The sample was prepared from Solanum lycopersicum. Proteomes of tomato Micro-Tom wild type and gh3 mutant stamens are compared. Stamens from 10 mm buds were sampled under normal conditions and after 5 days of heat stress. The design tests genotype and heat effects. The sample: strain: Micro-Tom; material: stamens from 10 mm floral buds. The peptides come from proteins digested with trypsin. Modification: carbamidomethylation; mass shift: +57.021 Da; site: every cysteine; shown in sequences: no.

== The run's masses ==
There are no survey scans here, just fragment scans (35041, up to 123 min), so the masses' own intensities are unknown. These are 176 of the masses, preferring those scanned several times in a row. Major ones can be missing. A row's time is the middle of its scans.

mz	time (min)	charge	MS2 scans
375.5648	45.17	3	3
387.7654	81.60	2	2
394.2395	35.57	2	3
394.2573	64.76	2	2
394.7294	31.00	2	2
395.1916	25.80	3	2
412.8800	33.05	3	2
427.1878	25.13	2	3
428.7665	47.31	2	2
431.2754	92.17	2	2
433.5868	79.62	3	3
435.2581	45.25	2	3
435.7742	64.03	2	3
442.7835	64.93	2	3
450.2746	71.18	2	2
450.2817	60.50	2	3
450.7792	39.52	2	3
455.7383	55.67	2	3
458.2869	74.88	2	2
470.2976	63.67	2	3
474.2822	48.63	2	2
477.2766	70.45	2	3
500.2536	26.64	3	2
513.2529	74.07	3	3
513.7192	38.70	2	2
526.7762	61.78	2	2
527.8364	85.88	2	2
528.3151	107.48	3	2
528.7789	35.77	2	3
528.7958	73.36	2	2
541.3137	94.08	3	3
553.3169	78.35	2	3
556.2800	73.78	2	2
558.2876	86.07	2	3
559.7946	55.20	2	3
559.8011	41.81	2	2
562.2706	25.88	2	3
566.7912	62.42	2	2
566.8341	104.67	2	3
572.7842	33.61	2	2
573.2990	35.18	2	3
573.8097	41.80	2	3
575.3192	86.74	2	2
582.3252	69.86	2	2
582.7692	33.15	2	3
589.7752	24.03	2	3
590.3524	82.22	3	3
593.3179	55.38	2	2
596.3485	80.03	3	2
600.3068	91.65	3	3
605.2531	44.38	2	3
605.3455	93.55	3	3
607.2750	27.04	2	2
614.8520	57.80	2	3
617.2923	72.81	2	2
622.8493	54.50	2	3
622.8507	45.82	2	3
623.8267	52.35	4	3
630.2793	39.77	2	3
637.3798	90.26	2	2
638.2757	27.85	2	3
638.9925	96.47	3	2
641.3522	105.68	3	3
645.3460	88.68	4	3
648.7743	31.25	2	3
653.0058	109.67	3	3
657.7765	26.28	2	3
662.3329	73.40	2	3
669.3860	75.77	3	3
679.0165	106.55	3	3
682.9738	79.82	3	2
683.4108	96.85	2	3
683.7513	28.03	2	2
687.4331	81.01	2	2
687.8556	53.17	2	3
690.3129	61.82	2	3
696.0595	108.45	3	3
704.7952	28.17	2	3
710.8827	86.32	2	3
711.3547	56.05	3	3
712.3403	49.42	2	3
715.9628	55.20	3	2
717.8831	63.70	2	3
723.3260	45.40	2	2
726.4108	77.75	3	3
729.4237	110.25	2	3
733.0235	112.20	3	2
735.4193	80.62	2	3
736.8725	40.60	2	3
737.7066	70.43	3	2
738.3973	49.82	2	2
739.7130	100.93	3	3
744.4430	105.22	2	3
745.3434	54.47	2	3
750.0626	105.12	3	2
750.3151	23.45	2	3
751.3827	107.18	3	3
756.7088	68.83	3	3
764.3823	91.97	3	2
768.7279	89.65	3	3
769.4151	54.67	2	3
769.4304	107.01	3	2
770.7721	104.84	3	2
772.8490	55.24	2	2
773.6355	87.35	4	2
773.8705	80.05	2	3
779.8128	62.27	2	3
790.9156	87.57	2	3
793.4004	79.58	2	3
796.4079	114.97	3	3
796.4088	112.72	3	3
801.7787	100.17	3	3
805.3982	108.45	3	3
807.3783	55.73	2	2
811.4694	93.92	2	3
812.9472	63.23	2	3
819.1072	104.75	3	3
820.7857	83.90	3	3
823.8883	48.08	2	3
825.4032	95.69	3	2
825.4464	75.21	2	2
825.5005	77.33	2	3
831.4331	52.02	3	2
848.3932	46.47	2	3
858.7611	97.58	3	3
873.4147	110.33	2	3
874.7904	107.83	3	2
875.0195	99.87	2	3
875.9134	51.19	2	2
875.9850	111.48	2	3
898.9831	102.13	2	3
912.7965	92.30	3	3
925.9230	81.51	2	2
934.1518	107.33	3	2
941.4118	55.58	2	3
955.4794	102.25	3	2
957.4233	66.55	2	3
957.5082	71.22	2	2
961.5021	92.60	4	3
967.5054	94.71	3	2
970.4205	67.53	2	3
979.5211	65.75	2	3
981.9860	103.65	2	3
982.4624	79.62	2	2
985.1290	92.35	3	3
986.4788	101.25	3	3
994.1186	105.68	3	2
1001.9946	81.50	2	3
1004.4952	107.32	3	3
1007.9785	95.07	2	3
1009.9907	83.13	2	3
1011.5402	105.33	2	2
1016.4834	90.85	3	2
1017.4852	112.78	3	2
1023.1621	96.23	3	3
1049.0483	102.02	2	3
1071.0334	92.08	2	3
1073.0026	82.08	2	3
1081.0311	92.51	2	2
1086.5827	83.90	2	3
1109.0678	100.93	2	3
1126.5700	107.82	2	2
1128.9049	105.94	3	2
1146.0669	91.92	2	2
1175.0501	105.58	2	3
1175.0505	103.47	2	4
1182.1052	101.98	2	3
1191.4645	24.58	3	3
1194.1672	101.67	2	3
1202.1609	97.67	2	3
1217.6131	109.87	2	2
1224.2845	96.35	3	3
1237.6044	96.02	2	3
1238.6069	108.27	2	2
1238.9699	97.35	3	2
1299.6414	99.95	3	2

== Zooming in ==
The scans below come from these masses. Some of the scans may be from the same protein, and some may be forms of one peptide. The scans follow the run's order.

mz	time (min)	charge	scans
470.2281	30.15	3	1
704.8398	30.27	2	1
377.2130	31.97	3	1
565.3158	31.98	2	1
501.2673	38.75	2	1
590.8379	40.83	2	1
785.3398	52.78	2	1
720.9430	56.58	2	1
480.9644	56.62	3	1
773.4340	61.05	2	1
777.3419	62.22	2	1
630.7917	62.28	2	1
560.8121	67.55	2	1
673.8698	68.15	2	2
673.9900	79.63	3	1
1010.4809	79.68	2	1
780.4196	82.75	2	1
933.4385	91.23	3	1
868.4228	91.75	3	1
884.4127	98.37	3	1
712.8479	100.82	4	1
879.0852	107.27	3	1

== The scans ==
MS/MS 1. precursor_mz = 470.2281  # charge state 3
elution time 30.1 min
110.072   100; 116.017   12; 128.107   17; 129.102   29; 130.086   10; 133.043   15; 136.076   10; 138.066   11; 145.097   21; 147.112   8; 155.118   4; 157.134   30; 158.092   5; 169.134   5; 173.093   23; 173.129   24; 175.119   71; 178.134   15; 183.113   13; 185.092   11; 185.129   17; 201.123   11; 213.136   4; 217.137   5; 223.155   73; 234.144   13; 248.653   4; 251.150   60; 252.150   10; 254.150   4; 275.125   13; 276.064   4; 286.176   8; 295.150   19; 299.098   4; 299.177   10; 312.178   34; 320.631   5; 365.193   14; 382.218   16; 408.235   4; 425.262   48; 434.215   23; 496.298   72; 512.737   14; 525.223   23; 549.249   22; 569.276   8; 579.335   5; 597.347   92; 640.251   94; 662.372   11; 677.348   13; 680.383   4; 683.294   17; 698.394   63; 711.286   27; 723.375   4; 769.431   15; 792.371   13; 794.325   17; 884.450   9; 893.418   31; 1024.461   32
Best hit: HIGGCDATTALHR
Estimated confidence: 99%
Close rivals: none in contention
Source protein: Glutaredoxin (Q9ZR41)
Explained peaks: y1 = 175.119, y2 = 312.178, y3 = 425.262, y3^2+ = 213.136, y4 = 496.298, y4^2+ = 248.653, y5 = 597.347, y5^2+ = 299.177, y6 = 698.394, y7 = 769.431, y8 = 884.450, b2 = 251.150, b4 = 365.193, b5 = 525.223, b6 = 640.251, b6^2+ = 320.631, b7 = 711.286, y1-NH3 = 158.092, y2-NH3 = 295.150, y3-NH3 = 408.235, y5-H2O = 579.335, y6-H2O = 680.383, y8-NH3^2+ = 434.215, b8-H2O = 794.325, a2 = 223.155, a7 = 683.294, int. AT-CO = 145.097, int. AL-CO = 157.134, int. AT = 173.093, int. AL = 185.129, int. CD = 276.064, int. TAL = 286.176, imm(H) = 110.072, imm(C(cam)) = 133.043
Apparently also in the isolation window: VTAIMTDKGEESK (3+, m/z 470.24): y1 = 147.112, b2 = 201.123, y2 = 234.144, y5 = 549.249, y6 = 677.348, y7 = 792.371, y8 = 893.418, y9 = 1024.461

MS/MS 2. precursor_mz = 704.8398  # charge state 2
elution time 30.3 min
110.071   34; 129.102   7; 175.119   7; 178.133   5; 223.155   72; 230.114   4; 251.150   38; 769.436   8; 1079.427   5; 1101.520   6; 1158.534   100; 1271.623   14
Same neutral mass as scan 1, in a different charge state and at about the same time. Shared peaks include scan 1's b2, y1 and y7.
Best hit: HIGGCDATTALHR
Estimated confidence: 90%
Close rivals: none in contention
Source protein: Glutaredoxin (Q9ZR41)
Explained peaks: y1 = 175.119, y7 = 769.436, y10 = 1101.520, y11 = 1158.534, y12 = 1271.623, b2 = 251.150, a2 = 223.155, imm(H) = 110.071

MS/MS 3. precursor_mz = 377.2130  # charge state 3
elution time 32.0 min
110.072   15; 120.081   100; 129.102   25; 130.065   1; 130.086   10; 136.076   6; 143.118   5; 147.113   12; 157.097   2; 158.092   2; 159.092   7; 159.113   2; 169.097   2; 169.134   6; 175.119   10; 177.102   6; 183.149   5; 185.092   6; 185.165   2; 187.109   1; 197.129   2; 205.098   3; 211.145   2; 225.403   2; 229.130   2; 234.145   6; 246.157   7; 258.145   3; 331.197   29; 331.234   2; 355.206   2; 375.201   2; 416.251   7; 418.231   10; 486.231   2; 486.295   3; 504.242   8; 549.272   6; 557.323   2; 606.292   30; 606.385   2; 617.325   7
Best hit: KTSVPLEEAR
Estimated confidence: 99%
Close rivals: none in contention
Source protein: Malic enzyme (LOC101249193, A0A3Q7IK00)
Explained peaks: y1 = 175.119, y2 = 246.157, y3 = 375.201, y4 = 504.242, y5 = 617.325, b4 = 416.251, y1-NH3 = 158.092, y2-NH3 = 229.130, y4-H2O = 486.231

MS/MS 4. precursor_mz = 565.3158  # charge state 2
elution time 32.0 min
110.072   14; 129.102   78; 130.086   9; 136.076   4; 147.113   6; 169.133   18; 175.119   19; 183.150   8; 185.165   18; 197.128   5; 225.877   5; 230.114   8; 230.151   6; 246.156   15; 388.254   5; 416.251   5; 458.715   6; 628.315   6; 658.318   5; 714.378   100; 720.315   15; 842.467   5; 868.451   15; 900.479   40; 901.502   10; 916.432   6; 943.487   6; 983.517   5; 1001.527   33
The same neutral mass as scan 3, at another charge and at about the same time. Shared peaks include that scan's b4, y1 and y2.
Best hit: KTSVPLEEAR
Estimated confidence: 99%
Close rivals: none in contention
Source protein: Malic enzyme (LOC101249193, A0A3Q7IK00)
Explained peaks: y1 = 175.119, y2 = 246.156, y6 = 714.378, y8 = 900.479, y9 = 1001.527, b2 = 230.151, b4 = 416.251, y9-H2O = 983.517, a4 = 388.254, int. VP-CO = 169.133, int. VP = 197.128

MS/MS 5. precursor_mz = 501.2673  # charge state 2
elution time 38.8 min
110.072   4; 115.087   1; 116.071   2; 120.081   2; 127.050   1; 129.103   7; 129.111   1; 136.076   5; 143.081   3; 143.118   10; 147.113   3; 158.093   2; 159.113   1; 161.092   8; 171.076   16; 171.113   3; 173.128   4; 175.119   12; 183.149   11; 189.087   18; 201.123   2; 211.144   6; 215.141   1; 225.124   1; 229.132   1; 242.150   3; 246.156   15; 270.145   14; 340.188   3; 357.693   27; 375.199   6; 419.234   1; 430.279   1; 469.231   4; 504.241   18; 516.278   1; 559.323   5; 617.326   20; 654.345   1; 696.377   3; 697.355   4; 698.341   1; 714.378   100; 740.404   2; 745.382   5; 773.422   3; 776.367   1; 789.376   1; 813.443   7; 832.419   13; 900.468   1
Compared with scan 4, this peptide measures about 128.10 Da lighter. The peaks in common include that scan's y1, y2 and y6.
Best hit: TSVPLEEAR
Estimated confidence: 99%
Close rivals: none in contention
Source protein: Malic enzyme (LOC101249193, A0A3Q7IK00)
Explained peaks: y1 = 175.119, y2 = 246.156, y3 = 375.199, y4 = 504.241, y5 = 617.326, y6 = 714.378, y6^2+ = 357.693, y7 = 813.443, b2 = 189.087, y1-NH3 = 158.093, y2-NH3 = 229.132, y6-NH3 = 697.355, b2-H2O = 171.076, b3-H2O = 270.145, a2 = 161.092, int. PL-CO = 183.149, int. PL = 211.144, int. PLE = 340.188, int. PLEE = 469.231

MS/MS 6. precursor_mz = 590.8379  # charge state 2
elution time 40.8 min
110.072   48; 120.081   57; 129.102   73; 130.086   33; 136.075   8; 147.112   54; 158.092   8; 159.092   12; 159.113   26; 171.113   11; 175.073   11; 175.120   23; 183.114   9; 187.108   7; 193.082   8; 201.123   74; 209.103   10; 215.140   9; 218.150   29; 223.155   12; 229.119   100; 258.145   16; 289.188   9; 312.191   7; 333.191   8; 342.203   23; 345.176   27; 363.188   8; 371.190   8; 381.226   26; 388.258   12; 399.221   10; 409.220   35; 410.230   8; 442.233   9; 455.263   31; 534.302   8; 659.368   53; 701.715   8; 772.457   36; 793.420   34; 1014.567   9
Best hit: ISAHIAAEVAAK
Estimated confidence: 99%
Close rivals: none in contention
Source protein: Malic enzyme (LOC101249193, A0A3Q7IK00)
Explained peaks: y1 = 147.112, y2 = 218.150, y3 = 289.188, y4 = 388.258, y7 = 659.368, y8 = 772.457, y9^2+ = 455.263, y11^2+ = 534.302, b2 = 201.123, b4 = 409.220, b8 = 793.420, y1-H2O = 129.102, y1-NH3 = 130.086, b2-H2O = 183.114, a4 = 381.226, int. VA = 171.113, int. AH = 209.103, int. EV = 229.119, imm(H) = 110.072

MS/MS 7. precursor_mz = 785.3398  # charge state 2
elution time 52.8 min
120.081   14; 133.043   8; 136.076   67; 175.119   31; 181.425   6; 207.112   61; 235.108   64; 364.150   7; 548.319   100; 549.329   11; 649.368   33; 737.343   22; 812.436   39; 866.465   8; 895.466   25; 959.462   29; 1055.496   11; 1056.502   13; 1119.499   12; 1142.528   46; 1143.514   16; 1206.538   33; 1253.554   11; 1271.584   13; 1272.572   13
Best hit: YAESCM(ox)YTPLYR
Estimated confidence: 99%
Close rivals: none in contention
Source protein: Malic enzyme (LOC101249193, A0A3Q7IK00)
Explained peaks: y1 = 175.119, y4 = 548.319, y5 = 649.368, y6 = 812.436, y7 = 959.462, y8 = 1119.499, y9 = 1206.538, b2 = 235.108, b3 = 364.150, y7-CH4SO = 895.466, y8-CH4SO = 1055.496, y9-CH4SO = 1142.528, a2 = 207.112, imm(C(cam)) = 133.043, imm(Y) = 136.076, y8-CH4SO isotope = 1056.502

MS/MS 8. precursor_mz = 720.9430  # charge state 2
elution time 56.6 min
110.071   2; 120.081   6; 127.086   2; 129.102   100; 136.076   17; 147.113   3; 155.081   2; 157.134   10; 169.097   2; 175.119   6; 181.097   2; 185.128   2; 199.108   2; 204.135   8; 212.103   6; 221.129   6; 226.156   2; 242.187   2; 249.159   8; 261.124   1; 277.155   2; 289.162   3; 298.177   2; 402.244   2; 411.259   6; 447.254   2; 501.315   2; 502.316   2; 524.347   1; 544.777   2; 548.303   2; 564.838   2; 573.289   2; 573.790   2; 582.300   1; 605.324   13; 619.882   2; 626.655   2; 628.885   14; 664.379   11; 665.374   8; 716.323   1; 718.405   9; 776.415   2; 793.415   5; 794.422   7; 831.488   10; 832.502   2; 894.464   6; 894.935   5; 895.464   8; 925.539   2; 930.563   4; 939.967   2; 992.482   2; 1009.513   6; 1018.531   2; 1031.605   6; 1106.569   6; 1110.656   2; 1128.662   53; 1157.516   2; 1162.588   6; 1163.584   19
Best hit: AIKPTVLIGTSGVGK
Estimated confidence: 99%
Close rivals: none in contention
Source protein: Malic enzyme (LOC101249193, A0A3Q7IK00)
Explained peaks: y1 = 147.113, y2 = 204.135, y5 = 447.254, y6 = 548.303, y7 = 605.324, y8 = 718.405, y9 = 831.488, y10 = 930.563, y11 = 1031.605, y12 = 1128.662, y12^2+ = 564.838, y13^2+ = 628.885, b2 = 185.128, y1-H2O = 129.102, y12-H2O = 1110.656, y13-H2O^2+ = 619.882, a2 = 157.134, int. PTV = 298.177, int. PTVL = 411.259, int. PTVLI = 524.347
Apparently also in the isolation window: LYGPNTEYVINR (2+, m/z 719.87): y1 = 175.119, b2 = 277.155, y2 = 289.162, y3 = 402.244, y4 = 501.315, y5 = 664.379, y6 = 793.415, y7 = 894.464, y10 = 1162.588

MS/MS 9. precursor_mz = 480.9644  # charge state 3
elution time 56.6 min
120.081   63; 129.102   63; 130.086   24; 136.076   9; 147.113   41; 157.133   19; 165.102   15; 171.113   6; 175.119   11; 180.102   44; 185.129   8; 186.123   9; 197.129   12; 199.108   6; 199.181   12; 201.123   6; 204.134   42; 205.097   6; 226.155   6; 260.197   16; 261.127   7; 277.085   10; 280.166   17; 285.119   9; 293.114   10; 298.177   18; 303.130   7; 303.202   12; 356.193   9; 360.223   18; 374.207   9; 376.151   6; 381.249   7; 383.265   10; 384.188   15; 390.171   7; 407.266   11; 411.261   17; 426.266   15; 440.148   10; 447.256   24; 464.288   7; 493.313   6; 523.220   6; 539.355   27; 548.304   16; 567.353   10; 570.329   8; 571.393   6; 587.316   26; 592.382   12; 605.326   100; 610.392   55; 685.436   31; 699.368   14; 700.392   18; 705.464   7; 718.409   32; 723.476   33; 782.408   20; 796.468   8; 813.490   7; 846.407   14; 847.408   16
Same neutral mass as scan 8, in a different charge state and at about the same time. The peaks in common include scan 8's b2, y1, y2, y5, y6, y7 and y8.
Best hit: AIKPTVLIGTSGVGK
Estimated confidence: 99%
Close rivals: none in contention
Source protein: Malic enzyme (LOC101249193, A0A3Q7IK00)
Explained peaks: y1 = 147.113, y2 = 204.134, y3 = 303.202, y4 = 360.223, y5 = 447.256, y6 = 548.304, y7 = 605.326, y8 = 718.409, b2 = 185.129, b6 = 610.392, b7 = 723.476, y1-H2O = 129.102, y1-NH3 = 130.086, y2-H2O = 186.123, y7-H2O = 587.316, y8-H2O = 700.392, y9-H2O = 813.490, b4-NH3^2+ = 197.129, b5-H2O = 493.313, b6-H2O = 592.382, b7-H2O = 705.464, a2 = 157.133, int. IG = 171.113, int. PT = 199.108, int. TV = 201.123, int. KP = 226.155, int. PTV-H2O = 280.166, int. PTV = 298.177, int. GTSG = 303.130, int. VLIG = 383.265, int. PTVL = 411.261
Apparently also in the isolation window: IM(ox)EYFIK (2+, m/z 480.25): y2 = 260.197, b2 = 261.127, b3 = 390.171, y3 = 407.266, y4 = 570.329, y5 = 699.368, y6 = 846.407

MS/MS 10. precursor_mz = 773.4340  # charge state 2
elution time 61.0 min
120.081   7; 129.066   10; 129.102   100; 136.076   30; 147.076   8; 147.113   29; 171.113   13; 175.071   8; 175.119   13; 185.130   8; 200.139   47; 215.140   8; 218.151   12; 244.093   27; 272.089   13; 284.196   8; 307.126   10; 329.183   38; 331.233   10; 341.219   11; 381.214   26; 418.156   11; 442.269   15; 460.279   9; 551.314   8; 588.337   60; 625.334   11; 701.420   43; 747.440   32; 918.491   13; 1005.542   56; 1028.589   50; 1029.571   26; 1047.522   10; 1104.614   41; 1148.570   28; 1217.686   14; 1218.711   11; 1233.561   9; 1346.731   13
Best hit: AKEIVSGNPVAVFSK
Estimated confidence: 99%
Close rivals: none in contention
Source protein: Glutaredoxin (Q9ZR41)
Explained peaks: y1 = 147.113, y3 = 381.214, y5 = 551.314, y7 = 747.440, y9 = 918.491, y10 = 1005.542, y11 = 1104.614, y12 = 1217.686, y13 = 1346.731, b2 = 200.139, b3 = 329.183, b4 = 442.269, y1-H2O = 129.102, imm(F) = 120.081
Apparently also in the isolation window: SSDQVNNVIGAELAK (2+, m/z 772.90): b2 = 175.071, y2 = 218.151, y3 = 331.233, b4 = 418.156, y4 = 460.279, y6 = 588.337, y7 = 701.420

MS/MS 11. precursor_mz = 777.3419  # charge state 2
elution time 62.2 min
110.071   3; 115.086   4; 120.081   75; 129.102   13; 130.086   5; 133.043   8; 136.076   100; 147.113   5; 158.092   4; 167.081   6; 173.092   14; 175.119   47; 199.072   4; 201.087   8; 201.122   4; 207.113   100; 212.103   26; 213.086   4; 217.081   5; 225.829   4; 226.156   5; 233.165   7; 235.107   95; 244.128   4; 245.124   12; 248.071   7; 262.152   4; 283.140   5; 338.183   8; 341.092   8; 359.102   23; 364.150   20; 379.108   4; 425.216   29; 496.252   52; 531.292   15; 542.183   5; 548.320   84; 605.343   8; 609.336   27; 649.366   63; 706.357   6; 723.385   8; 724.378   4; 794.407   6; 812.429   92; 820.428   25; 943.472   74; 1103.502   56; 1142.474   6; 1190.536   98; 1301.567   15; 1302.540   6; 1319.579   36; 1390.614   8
Against scan 7, the neutral mass is about 16.00 Da lighter. Shared peaks include that scan's b2, b3, y1, y4, y5 and y6. Moved by the same mass: that scan's y7 to 943.472, y8 to 1103.502, y9 to 1190.536.
Best hit: YAESCMYTPLYR
Estimated confidence: 99%
Close rivals: none in contention
Source protein: Malic enzyme (LOC101249193, A0A3Q7IK00)
Explained peaks: y1 = 175.119, y2 = 338.183, y4 = 548.320, y5 = 649.366, y6 = 812.429, y7 = 943.472, y8 = 1103.502, y9 = 1190.536, y10 = 1319.579, y11 = 1390.614, b2 = 235.107, b3 = 364.150, y1-NH3 = 158.092, y4-NH3 = 531.292, y10-H2O = 1301.567, y10-NH3 = 1302.540, a2 = 207.113, int. AE-CO = 173.092, int. ES-H2O = 199.072, int. AE = 201.087, int. ES = 217.081, int. SC = 248.071, int. SCM = 379.108, imm(C(cam)) = 133.043, imm(Y) = 136.076

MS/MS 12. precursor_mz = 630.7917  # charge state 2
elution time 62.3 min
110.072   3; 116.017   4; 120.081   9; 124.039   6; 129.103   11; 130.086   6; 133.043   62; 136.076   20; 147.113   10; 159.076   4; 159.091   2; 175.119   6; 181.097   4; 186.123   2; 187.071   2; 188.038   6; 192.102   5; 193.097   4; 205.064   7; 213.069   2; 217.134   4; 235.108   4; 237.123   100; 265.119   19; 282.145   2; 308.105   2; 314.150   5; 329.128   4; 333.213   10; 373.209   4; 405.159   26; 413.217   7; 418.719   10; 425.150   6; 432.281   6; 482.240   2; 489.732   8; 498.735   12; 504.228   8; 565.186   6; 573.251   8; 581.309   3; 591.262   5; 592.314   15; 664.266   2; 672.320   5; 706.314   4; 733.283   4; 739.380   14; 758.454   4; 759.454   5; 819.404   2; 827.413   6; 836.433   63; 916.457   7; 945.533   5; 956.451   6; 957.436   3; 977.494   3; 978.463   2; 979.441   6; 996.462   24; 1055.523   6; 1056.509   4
Best hit: TYCPFCVSVK
Estimated confidence: 99%
Close rivals: none in contention
Source protein: Glutaredoxin (Q9ZR41)
Explained peaks: y1 = 147.113, y3 = 333.213, y4 = 432.281, y5 = 592.314, y6 = 739.380, y7 = 836.433, y7^2+ = 418.719, y8 = 996.462, y8^2+ = 498.735, b2 = 265.119, b3 = 425.150, y1-H2O = 129.103, y1-NH3 = 130.086, y7-NH3 = 819.404, y8-NH3 = 979.441, y8-H2O^2+ = 489.732, a2 = 237.123, int. FC = 308.105, int. CPF = 405.159, int. PFCV = 504.228, int. CPFC = 565.186, int. PFCVS = 591.262, imm(F) = 120.081, imm(C(cam)) = 133.043, imm(Y) = 136.076

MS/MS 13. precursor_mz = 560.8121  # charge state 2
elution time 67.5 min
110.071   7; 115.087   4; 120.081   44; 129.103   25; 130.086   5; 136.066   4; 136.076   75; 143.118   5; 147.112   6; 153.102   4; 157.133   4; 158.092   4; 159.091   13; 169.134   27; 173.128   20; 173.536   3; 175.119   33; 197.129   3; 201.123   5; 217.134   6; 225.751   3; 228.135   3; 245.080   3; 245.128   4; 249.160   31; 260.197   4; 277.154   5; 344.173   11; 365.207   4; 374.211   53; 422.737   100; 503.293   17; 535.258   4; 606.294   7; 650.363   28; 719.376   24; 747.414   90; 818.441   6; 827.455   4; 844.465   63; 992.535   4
Best hit: IYPPFTNIR
Estimated confidence: 99%
Close rivals: none in contention
Source protein: Malic enzyme (LOC101249193, A0A3Q7IK00)
Explained peaks: y1 = 175.119, y4 = 503.293, y5 = 650.363, y6 = 747.414, y7 = 844.465, y7^2+ = 422.737, b2 = 277.154, b3 = 374.211, b6 = 719.376, y1-NH3 = 158.092, y6-H2O^2+ = 365.207, a2 = 249.160, int. PF-CO = 217.134, int. NI = 228.135, int. PF = 245.128, imm(F) = 120.081, imm(Y) = 136.076

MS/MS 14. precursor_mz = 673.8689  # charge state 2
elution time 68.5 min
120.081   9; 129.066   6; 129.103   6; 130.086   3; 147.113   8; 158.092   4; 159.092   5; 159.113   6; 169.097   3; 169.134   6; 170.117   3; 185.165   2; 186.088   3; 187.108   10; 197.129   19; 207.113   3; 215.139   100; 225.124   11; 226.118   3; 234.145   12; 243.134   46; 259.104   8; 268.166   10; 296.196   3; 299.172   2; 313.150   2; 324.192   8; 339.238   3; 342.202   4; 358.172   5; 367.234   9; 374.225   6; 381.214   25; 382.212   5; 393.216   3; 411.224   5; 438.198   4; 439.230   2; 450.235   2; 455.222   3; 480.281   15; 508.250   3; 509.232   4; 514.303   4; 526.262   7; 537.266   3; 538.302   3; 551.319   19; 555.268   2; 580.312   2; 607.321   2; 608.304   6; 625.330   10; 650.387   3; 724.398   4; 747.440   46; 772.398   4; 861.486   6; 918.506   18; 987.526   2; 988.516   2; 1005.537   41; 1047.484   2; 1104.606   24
Compared with scan 10, this peptide measures about 199.13 Da lighter. Recurring here: scan 10's y1, y3, y5, y7, y9, y10 and y11. Shifted by that mass: that scan's b4 to 243.134 (b2 here).
Best hit: EIVSGNPVAVFSK
Estimated confidence: 99%
Close rivals: none in contention
Source protein: Glutaredoxin (Q9ZR41)
Explained peaks: y1 = 147.113, y2 = 234.145, y3 = 381.214, y4 = 480.281, y5 = 551.319, y6 = 650.387, y7 = 747.440, y7^2+ = 374.225, y8 = 861.486, y9 = 918.506, y10 = 1005.537, y11 = 1104.606, b2 = 243.134, b3 = 342.202, y1-H2O = 129.103, y1-NH3 = 130.086, y10-H2O = 987.526, y10-NH3 = 988.516, b2-H2O = 225.124, b3-H2O = 324.192, b4-H2O = 411.224, a2 = 215.139, int. VS-CO = 159.113, int. VS-H2O = 169.097, int. PV-CO = 169.134, int. VS = 187.108, int. PV = 197.129, int. SGN = 259.104, int. PVA = 268.166, int. VSGN = 358.172, int. PVAV = 367.234, int. PVAVF = 514.303, imm(F) = 120.081

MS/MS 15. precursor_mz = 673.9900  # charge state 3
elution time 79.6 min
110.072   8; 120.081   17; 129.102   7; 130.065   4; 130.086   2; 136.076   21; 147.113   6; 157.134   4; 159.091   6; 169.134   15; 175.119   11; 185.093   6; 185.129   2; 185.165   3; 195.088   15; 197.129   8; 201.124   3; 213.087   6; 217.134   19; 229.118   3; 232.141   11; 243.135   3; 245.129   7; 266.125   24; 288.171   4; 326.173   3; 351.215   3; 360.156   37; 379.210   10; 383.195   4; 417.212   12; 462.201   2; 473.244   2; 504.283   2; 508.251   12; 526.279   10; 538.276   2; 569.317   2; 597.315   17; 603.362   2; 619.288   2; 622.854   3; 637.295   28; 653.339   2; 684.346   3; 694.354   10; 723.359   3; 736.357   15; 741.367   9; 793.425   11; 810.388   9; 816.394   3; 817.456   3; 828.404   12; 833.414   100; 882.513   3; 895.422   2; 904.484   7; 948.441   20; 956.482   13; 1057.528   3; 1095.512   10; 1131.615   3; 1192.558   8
Best hit: GHAIFASGSPFDPVEFEGR
Estimated confidence: 99%
Close rivals: none in contention
Source protein: Malic enzyme (LOC101249193, A0A3Q7IK00)
Explained peaks: y1 = 175.119, y2 = 232.141, y4 = 508.251, y5 = 637.295, y6 = 736.357, y7 = 833.414, y7^2+ = 417.212, y8 = 948.441, y9 = 1095.512, y10 = 1192.558, b2 = 195.088, b3 = 266.125, b4 = 379.210, b5 = 526.279, b6 = 597.315, b7 = 684.346, b8 = 741.367, b9 = 828.404, y5-H2O = 619.288, y7-NH3 = 816.394, b8-H2O = 723.359, b9-H2O = 810.388, a4 = 351.215, a6 = 569.317, int. AI-CO = 157.134, int. PV-CO = 169.134, int. SP = 185.093, int. AI = 185.129, int. PV = 197.129, int. VE-CO = 201.124, int. DP = 213.087, int. PF-CO = 217.134, int. VE = 229.118, int. PF = 245.129, int. PVE = 326.173, int. PFD = 360.156, imm(H) = 110.072, imm(F) = 120.081

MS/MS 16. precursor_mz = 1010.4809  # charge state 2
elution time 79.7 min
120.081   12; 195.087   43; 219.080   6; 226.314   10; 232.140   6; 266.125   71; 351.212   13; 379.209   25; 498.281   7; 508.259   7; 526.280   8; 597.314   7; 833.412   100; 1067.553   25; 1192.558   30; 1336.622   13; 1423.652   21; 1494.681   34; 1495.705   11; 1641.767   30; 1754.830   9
Same neutral mass as scan 15, in a different charge state and at about the same time. Shared peaks include scan 15's b3, b4, b5, b6, y2, y4, y7 and y10.
Best hit: GHAIFASGSPFDPVEFEGR
Estimated confidence: 99%
Close rivals: none in contention
Source protein: Malic enzyme (LOC101249193, A0A3Q7IK00)
Explained peaks: y2 = 232.140, y4 = 508.259, y7 = 833.412, y10 = 1192.558, y12 = 1336.622, y13 = 1423.652, y14 = 1494.681, y15 = 1641.767, y16 = 1754.830, b2 = 195.087, b3 = 266.125, b4 = 379.209, b5 = 526.280, b6 = 597.314, a4 = 351.212, a5 = 498.281, imm(F) = 120.081

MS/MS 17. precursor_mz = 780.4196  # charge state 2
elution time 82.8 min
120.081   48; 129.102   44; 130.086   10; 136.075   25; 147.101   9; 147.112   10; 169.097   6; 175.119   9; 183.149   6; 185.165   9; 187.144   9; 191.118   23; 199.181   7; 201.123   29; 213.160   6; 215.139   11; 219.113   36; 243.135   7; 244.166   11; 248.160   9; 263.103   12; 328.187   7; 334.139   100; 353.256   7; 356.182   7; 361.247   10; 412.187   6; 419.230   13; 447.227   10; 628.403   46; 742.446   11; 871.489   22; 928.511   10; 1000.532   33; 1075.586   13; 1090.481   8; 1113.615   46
Best hit: AFDILEENPGLITK
Estimated confidence: 99%
Close rivals: none in contention
Source protein: serine C-palmitoyltransferase (A0A3Q7ITK2)
Explained peaks: y1 = 147.112, y2 = 248.160, y3 = 361.247, y6 = 628.403, y7 = 742.446, y8 = 871.489, y9 = 1000.532, y10 = 1113.615, b2 = 219.113, b3 = 334.139, b4 = 447.227, y1-H2O = 129.102, y1-NH3 = 130.086, a2 = 191.118, a4 = 419.230, int. IT-CO = 187.144, int. IT = 215.139, int. LE = 243.135, int. FD = 263.103, imm(F) = 120.081

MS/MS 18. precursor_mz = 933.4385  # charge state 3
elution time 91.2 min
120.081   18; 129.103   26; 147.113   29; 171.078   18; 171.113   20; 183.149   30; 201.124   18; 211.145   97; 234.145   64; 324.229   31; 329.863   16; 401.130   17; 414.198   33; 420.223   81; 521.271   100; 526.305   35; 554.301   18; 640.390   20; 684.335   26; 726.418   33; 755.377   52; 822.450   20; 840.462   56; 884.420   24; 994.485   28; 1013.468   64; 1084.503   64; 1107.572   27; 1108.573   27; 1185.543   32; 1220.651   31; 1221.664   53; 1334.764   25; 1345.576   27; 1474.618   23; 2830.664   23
Best hit: PLIMALSNPTSQAECTAEEAYTWSK
Estimated confidence: 99%
Close rivals: none in contention
Source protein: Malic enzyme (LOC101249193, A0A3Q7IK00)
Explained peaks: y1 = 147.113, y2 = 234.145, y3 = 420.223, y4 = 521.271, y5 = 684.335, y6 = 755.377, y7 = 884.420, y8 = 1013.468, y9 = 1084.503, y10 = 1185.543, y11 = 1345.576, y12 = 1474.618, b2 = 211.145, b3 = 324.229, b5 = 526.305, b7 = 726.418, b8 = 840.462, y1-H2O = 129.103, b8-H2O = 822.450, b11-H2O = 1107.572, b11-NH3 = 1108.573, a2 = 183.149, int. LS = 201.124, int. PTSQ = 414.198

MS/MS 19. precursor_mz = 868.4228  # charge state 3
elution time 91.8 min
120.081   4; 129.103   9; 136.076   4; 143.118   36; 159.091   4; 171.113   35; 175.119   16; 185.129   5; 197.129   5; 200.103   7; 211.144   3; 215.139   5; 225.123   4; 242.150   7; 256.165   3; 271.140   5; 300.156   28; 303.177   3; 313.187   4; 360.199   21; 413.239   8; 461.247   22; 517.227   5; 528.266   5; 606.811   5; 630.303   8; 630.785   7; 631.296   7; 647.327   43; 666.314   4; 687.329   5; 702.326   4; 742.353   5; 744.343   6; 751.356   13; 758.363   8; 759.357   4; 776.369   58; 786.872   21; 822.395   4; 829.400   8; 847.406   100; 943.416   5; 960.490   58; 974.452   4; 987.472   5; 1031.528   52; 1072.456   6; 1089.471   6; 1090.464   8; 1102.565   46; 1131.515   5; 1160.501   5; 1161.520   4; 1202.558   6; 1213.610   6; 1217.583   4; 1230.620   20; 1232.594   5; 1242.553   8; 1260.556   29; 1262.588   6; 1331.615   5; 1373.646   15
Best hit: AVELDSEKDGSEIQAALAEWTGQR
Estimated confidence: 99%
Close rivals: none in contention
Source protein: Glutaredoxin (Q9ZR41)
Explained peaks: y1 = 175.119, y2 = 303.177, y3 = 360.199, y4 = 461.247, y5 = 647.327, y6 = 776.369, y7 = 847.406, y8 = 960.490, y9 = 1031.528, y10 = 1102.565, y11 = 1230.620, b2 = 171.113, b3 = 300.156, b4 = 413.239, b5 = 528.266, b7 = 744.343, b9 = 987.472, b11 = 1131.515, b12 = 1260.556, b12^2+ = 630.785, b13 = 1373.646, b13^2+ = 687.329, b14^2+ = 751.356, b15^2+ = 786.872, b16^2+ = 822.395, y5-NH3 = 630.303, y6-H2O = 758.363, y7-H2O = 829.400, y11-H2O^2+ = 606.811, b12-H2O = 1242.553, b14-H2O^2+ = 742.353, a2 = 143.118, int. AL = 185.129, int. QA = 200.103, int. IQ = 242.150, int. AAL = 256.165, int. QAA = 271.140, int. IQA = 313.187, imm(W) = 159.091

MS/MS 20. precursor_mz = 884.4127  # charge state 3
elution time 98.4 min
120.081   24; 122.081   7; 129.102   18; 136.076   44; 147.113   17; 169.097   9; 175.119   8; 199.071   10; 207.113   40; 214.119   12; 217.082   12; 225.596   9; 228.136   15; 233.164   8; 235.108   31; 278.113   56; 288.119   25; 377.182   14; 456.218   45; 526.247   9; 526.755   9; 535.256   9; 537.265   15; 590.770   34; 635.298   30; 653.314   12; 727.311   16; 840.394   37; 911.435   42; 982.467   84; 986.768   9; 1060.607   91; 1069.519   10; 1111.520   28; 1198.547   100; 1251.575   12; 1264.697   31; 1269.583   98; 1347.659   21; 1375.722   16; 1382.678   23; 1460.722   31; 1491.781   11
Best hit: VHDDM(ox)LLAASEALASEVTEDDYLK
Estimated confidence: 90%
Close rivals: none in contention
Source protein: Malic enzyme (LOC101249193, A0A3Q7IK00)
Explained peaks: y1 = 147.113, y5 = 653.314, y9 = 1111.520, b6 = 727.311, b7 = 840.394, b8 = 911.435, b8^2+ = 456.218, b9 = 982.467, b10 = 1069.519, b10^2+ = 535.256, b11 = 1198.547, b12 = 1269.583, b12^2+ = 635.298, b13 = 1382.678, y1-H2O = 129.102, b10-H2O^2+ = 526.247, b11-H2O^2+ = 590.770, b12-H2O = 1251.575, int. SE-H2O = 199.071, int. SE = 217.082, int. ASE = 288.119, imm(Y) = 136.076

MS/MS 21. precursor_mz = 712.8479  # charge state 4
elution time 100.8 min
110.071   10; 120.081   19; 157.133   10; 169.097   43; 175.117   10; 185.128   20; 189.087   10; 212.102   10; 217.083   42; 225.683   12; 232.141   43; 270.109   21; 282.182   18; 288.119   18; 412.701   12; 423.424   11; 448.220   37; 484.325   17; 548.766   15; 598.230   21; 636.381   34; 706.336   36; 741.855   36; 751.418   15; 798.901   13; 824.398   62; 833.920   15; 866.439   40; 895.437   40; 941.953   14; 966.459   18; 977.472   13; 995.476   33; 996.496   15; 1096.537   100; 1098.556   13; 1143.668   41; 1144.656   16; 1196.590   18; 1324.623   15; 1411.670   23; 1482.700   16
Best hit: VHDDMLLAASEALASEVTEDDYLKGR
Estimated confidence: 99%
Close rivals: none in contention
Source protein: Malic enzyme (LOC101249193, A0A3Q7IK00)
Explained peaks: y1 = 175.117, y2 = 232.141, y5 = 636.381, y6 = 751.418, y7 = 866.439, y8 = 995.476, y9 = 1096.537, y9^2+ = 548.766, y11 = 1324.623, y12 = 1411.670, y12^2+ = 706.336, y13 = 1482.700, y13^2+ = 741.855, y15^2+ = 833.920, y17^2+ = 941.953, y18^2+ = 977.472, b5 = 598.230, b7 = 824.398, b7^2+ = 412.701, b8 = 895.437, b8^2+ = 448.220, b9 = 966.459, int. LA-CO = 157.133, int. LA = 185.128, int. SE-CO = 189.087, int. SE = 217.083, int. ASE-H2O = 270.109, int. ASE = 288.119, imm(H) = 110.071

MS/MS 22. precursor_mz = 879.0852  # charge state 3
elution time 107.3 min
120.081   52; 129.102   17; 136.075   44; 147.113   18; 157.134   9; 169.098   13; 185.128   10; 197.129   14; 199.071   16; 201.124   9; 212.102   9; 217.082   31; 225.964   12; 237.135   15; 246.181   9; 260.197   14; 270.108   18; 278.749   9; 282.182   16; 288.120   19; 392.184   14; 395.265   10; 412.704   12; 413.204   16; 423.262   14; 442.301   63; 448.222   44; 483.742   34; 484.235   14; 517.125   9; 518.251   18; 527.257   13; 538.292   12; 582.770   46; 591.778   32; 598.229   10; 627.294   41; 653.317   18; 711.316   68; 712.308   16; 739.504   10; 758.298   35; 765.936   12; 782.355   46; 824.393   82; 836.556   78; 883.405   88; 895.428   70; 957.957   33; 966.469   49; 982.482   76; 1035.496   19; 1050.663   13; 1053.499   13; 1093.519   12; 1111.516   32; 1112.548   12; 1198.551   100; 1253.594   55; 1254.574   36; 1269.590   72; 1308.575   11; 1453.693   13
Relative to scan 20, the neutral mass is about 15.98 Da lighter. The peaks in common include scan 20's y1, y5 and y9. Shifted by that mass, divided by the ion's charge: that scan's b6 to 711.316, b7 to 824.393, b8^2+ to 448.222, b9 to 966.469, b10^2+ to 527.257.
Best hit: VHDDMLLAASEALASEVTEDDYLK
Estimated confidence: 99%
Close rivals: none in contention
Source protein: Malic enzyme (LOC101249193, A0A3Q7IK00)
Explained peaks: y1 = 147.113, y2 = 260.197, y3 = 423.262, y4 = 538.292, y5 = 653.317, y6 = 782.355, y7 = 883.405, y8 = 982.482, y9 = 1111.516, y10 = 1198.551, y11 = 1269.590, y13 = 1453.693, b2 = 237.135, b5 = 598.229, b6 = 711.316, b7 = 824.393, b7^2+ = 412.704, b8 = 895.428, b8^2+ = 448.222, b9 = 966.469, b9^2+ = 483.742, b10 = 1053.499, b10^2+ = 527.257, b11^2+ = 591.778, b12 = 1253.594, b12^2+ = 627.294, y1-H2O = 129.102, y9-H2O = 1093.519, b10-H2O = 1035.496, b10-H2O^2+ = 518.251, b11-H2O^2+ = 582.770, int. LA-CO = 157.134, int. LA = 185.128, int. SE-H2O = 199.071, int. VT = 201.124, int. SE = 217.082, int. ASE-H2O = 270.108, int. ASE = 288.120, int. DYL = 392.184, imm(Y) = 136.075

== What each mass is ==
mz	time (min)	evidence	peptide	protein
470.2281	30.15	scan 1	HIGGCDATTALHR	Glutaredoxin (Q9ZR41)
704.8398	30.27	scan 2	HIGGCDATTALHR	Glutaredoxin (Q9ZR41)
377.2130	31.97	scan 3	KTSVPLEEAR	Malic enzyme (A0A3Q7IK00)
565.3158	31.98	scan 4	KTSVPLEEAR	Malic enzyme (A0A3Q7IK00)
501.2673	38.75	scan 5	TSVPLEEAR	Malic enzyme (A0A3Q7IK00)
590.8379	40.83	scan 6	ISAHIAAEVAAK	Malic enzyme (A0A3Q7IK00)
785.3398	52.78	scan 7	YAESCM(ox)YTPLYR	Malic enzyme (A0A3Q7IK00)
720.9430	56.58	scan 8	AIKPTVLIGTSGVGK	Malic enzyme (A0A3Q7IK00)
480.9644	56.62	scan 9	AIKPTVLIGTSGVGK	Malic enzyme (A0A3Q7IK00)
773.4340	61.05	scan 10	AKEIVSGNPVAVFSK	Glutaredoxin (Q9ZR41)
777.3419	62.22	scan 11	YAESCMYTPLYR	Malic enzyme (A0A3Q7IK00)
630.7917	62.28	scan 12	TYCPFCVSVK	Glutaredoxin (Q9ZR41)
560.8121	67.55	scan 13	IYPPFTNIR	Malic enzyme (A0A3Q7IK00)
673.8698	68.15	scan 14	EIVSGNPVAVFSK	Glutaredoxin (Q9ZR41)
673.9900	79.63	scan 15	GHAIFASGSPFDPVEFEGR	Malic enzyme (A0A3Q7IK00)
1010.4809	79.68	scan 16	GHAIFASGSPFDPVEFEGR	Malic enzyme (A0A3Q7IK00)
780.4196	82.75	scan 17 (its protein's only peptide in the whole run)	AFDILEENPGLITK	serine C-palmitoyltransferase (A0A3Q7ITK2) (rests on one peptide)
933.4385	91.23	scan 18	PLIMALSNPTSQAECTAEEAYTWSK	Malic enzyme (A0A3Q7IK00)
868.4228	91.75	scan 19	AVELDSEKDGSEIQAALAEWTGQR	Glutaredoxin (Q9ZR41)
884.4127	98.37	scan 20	VHDDM(ox)LLAASEALASEVTEDDYLK	Malic enzyme (A0A3Q7IK00)
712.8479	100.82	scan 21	VHDDMLLAASEALASEVTEDDYLKGR	Malic enzyme (A0A3Q7IK00)
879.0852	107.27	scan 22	VHDDMLLAASEALASEVTEDDYLK	Malic enzyme (A0A3Q7IK00)

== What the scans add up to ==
- Scans 1, 2, 10, 12, 14 and 19: 5 peptides of Glutaredoxin (Q9ZR41). These scans cover residues 6-30, 42-65 and 76-88 of its 108 residues.
- Scans 3, 4, 5, 6, 7, 8, 9, 11, 13, 15, 16, 18, 20, 21 and 22: 10 peptides of Malic enzyme (LOC101249193, A0A3Q7IK00). These scans cover residues 357-366, 409-423, 440-483, 511-545, 547-558 and 577-588 of its 591 residues.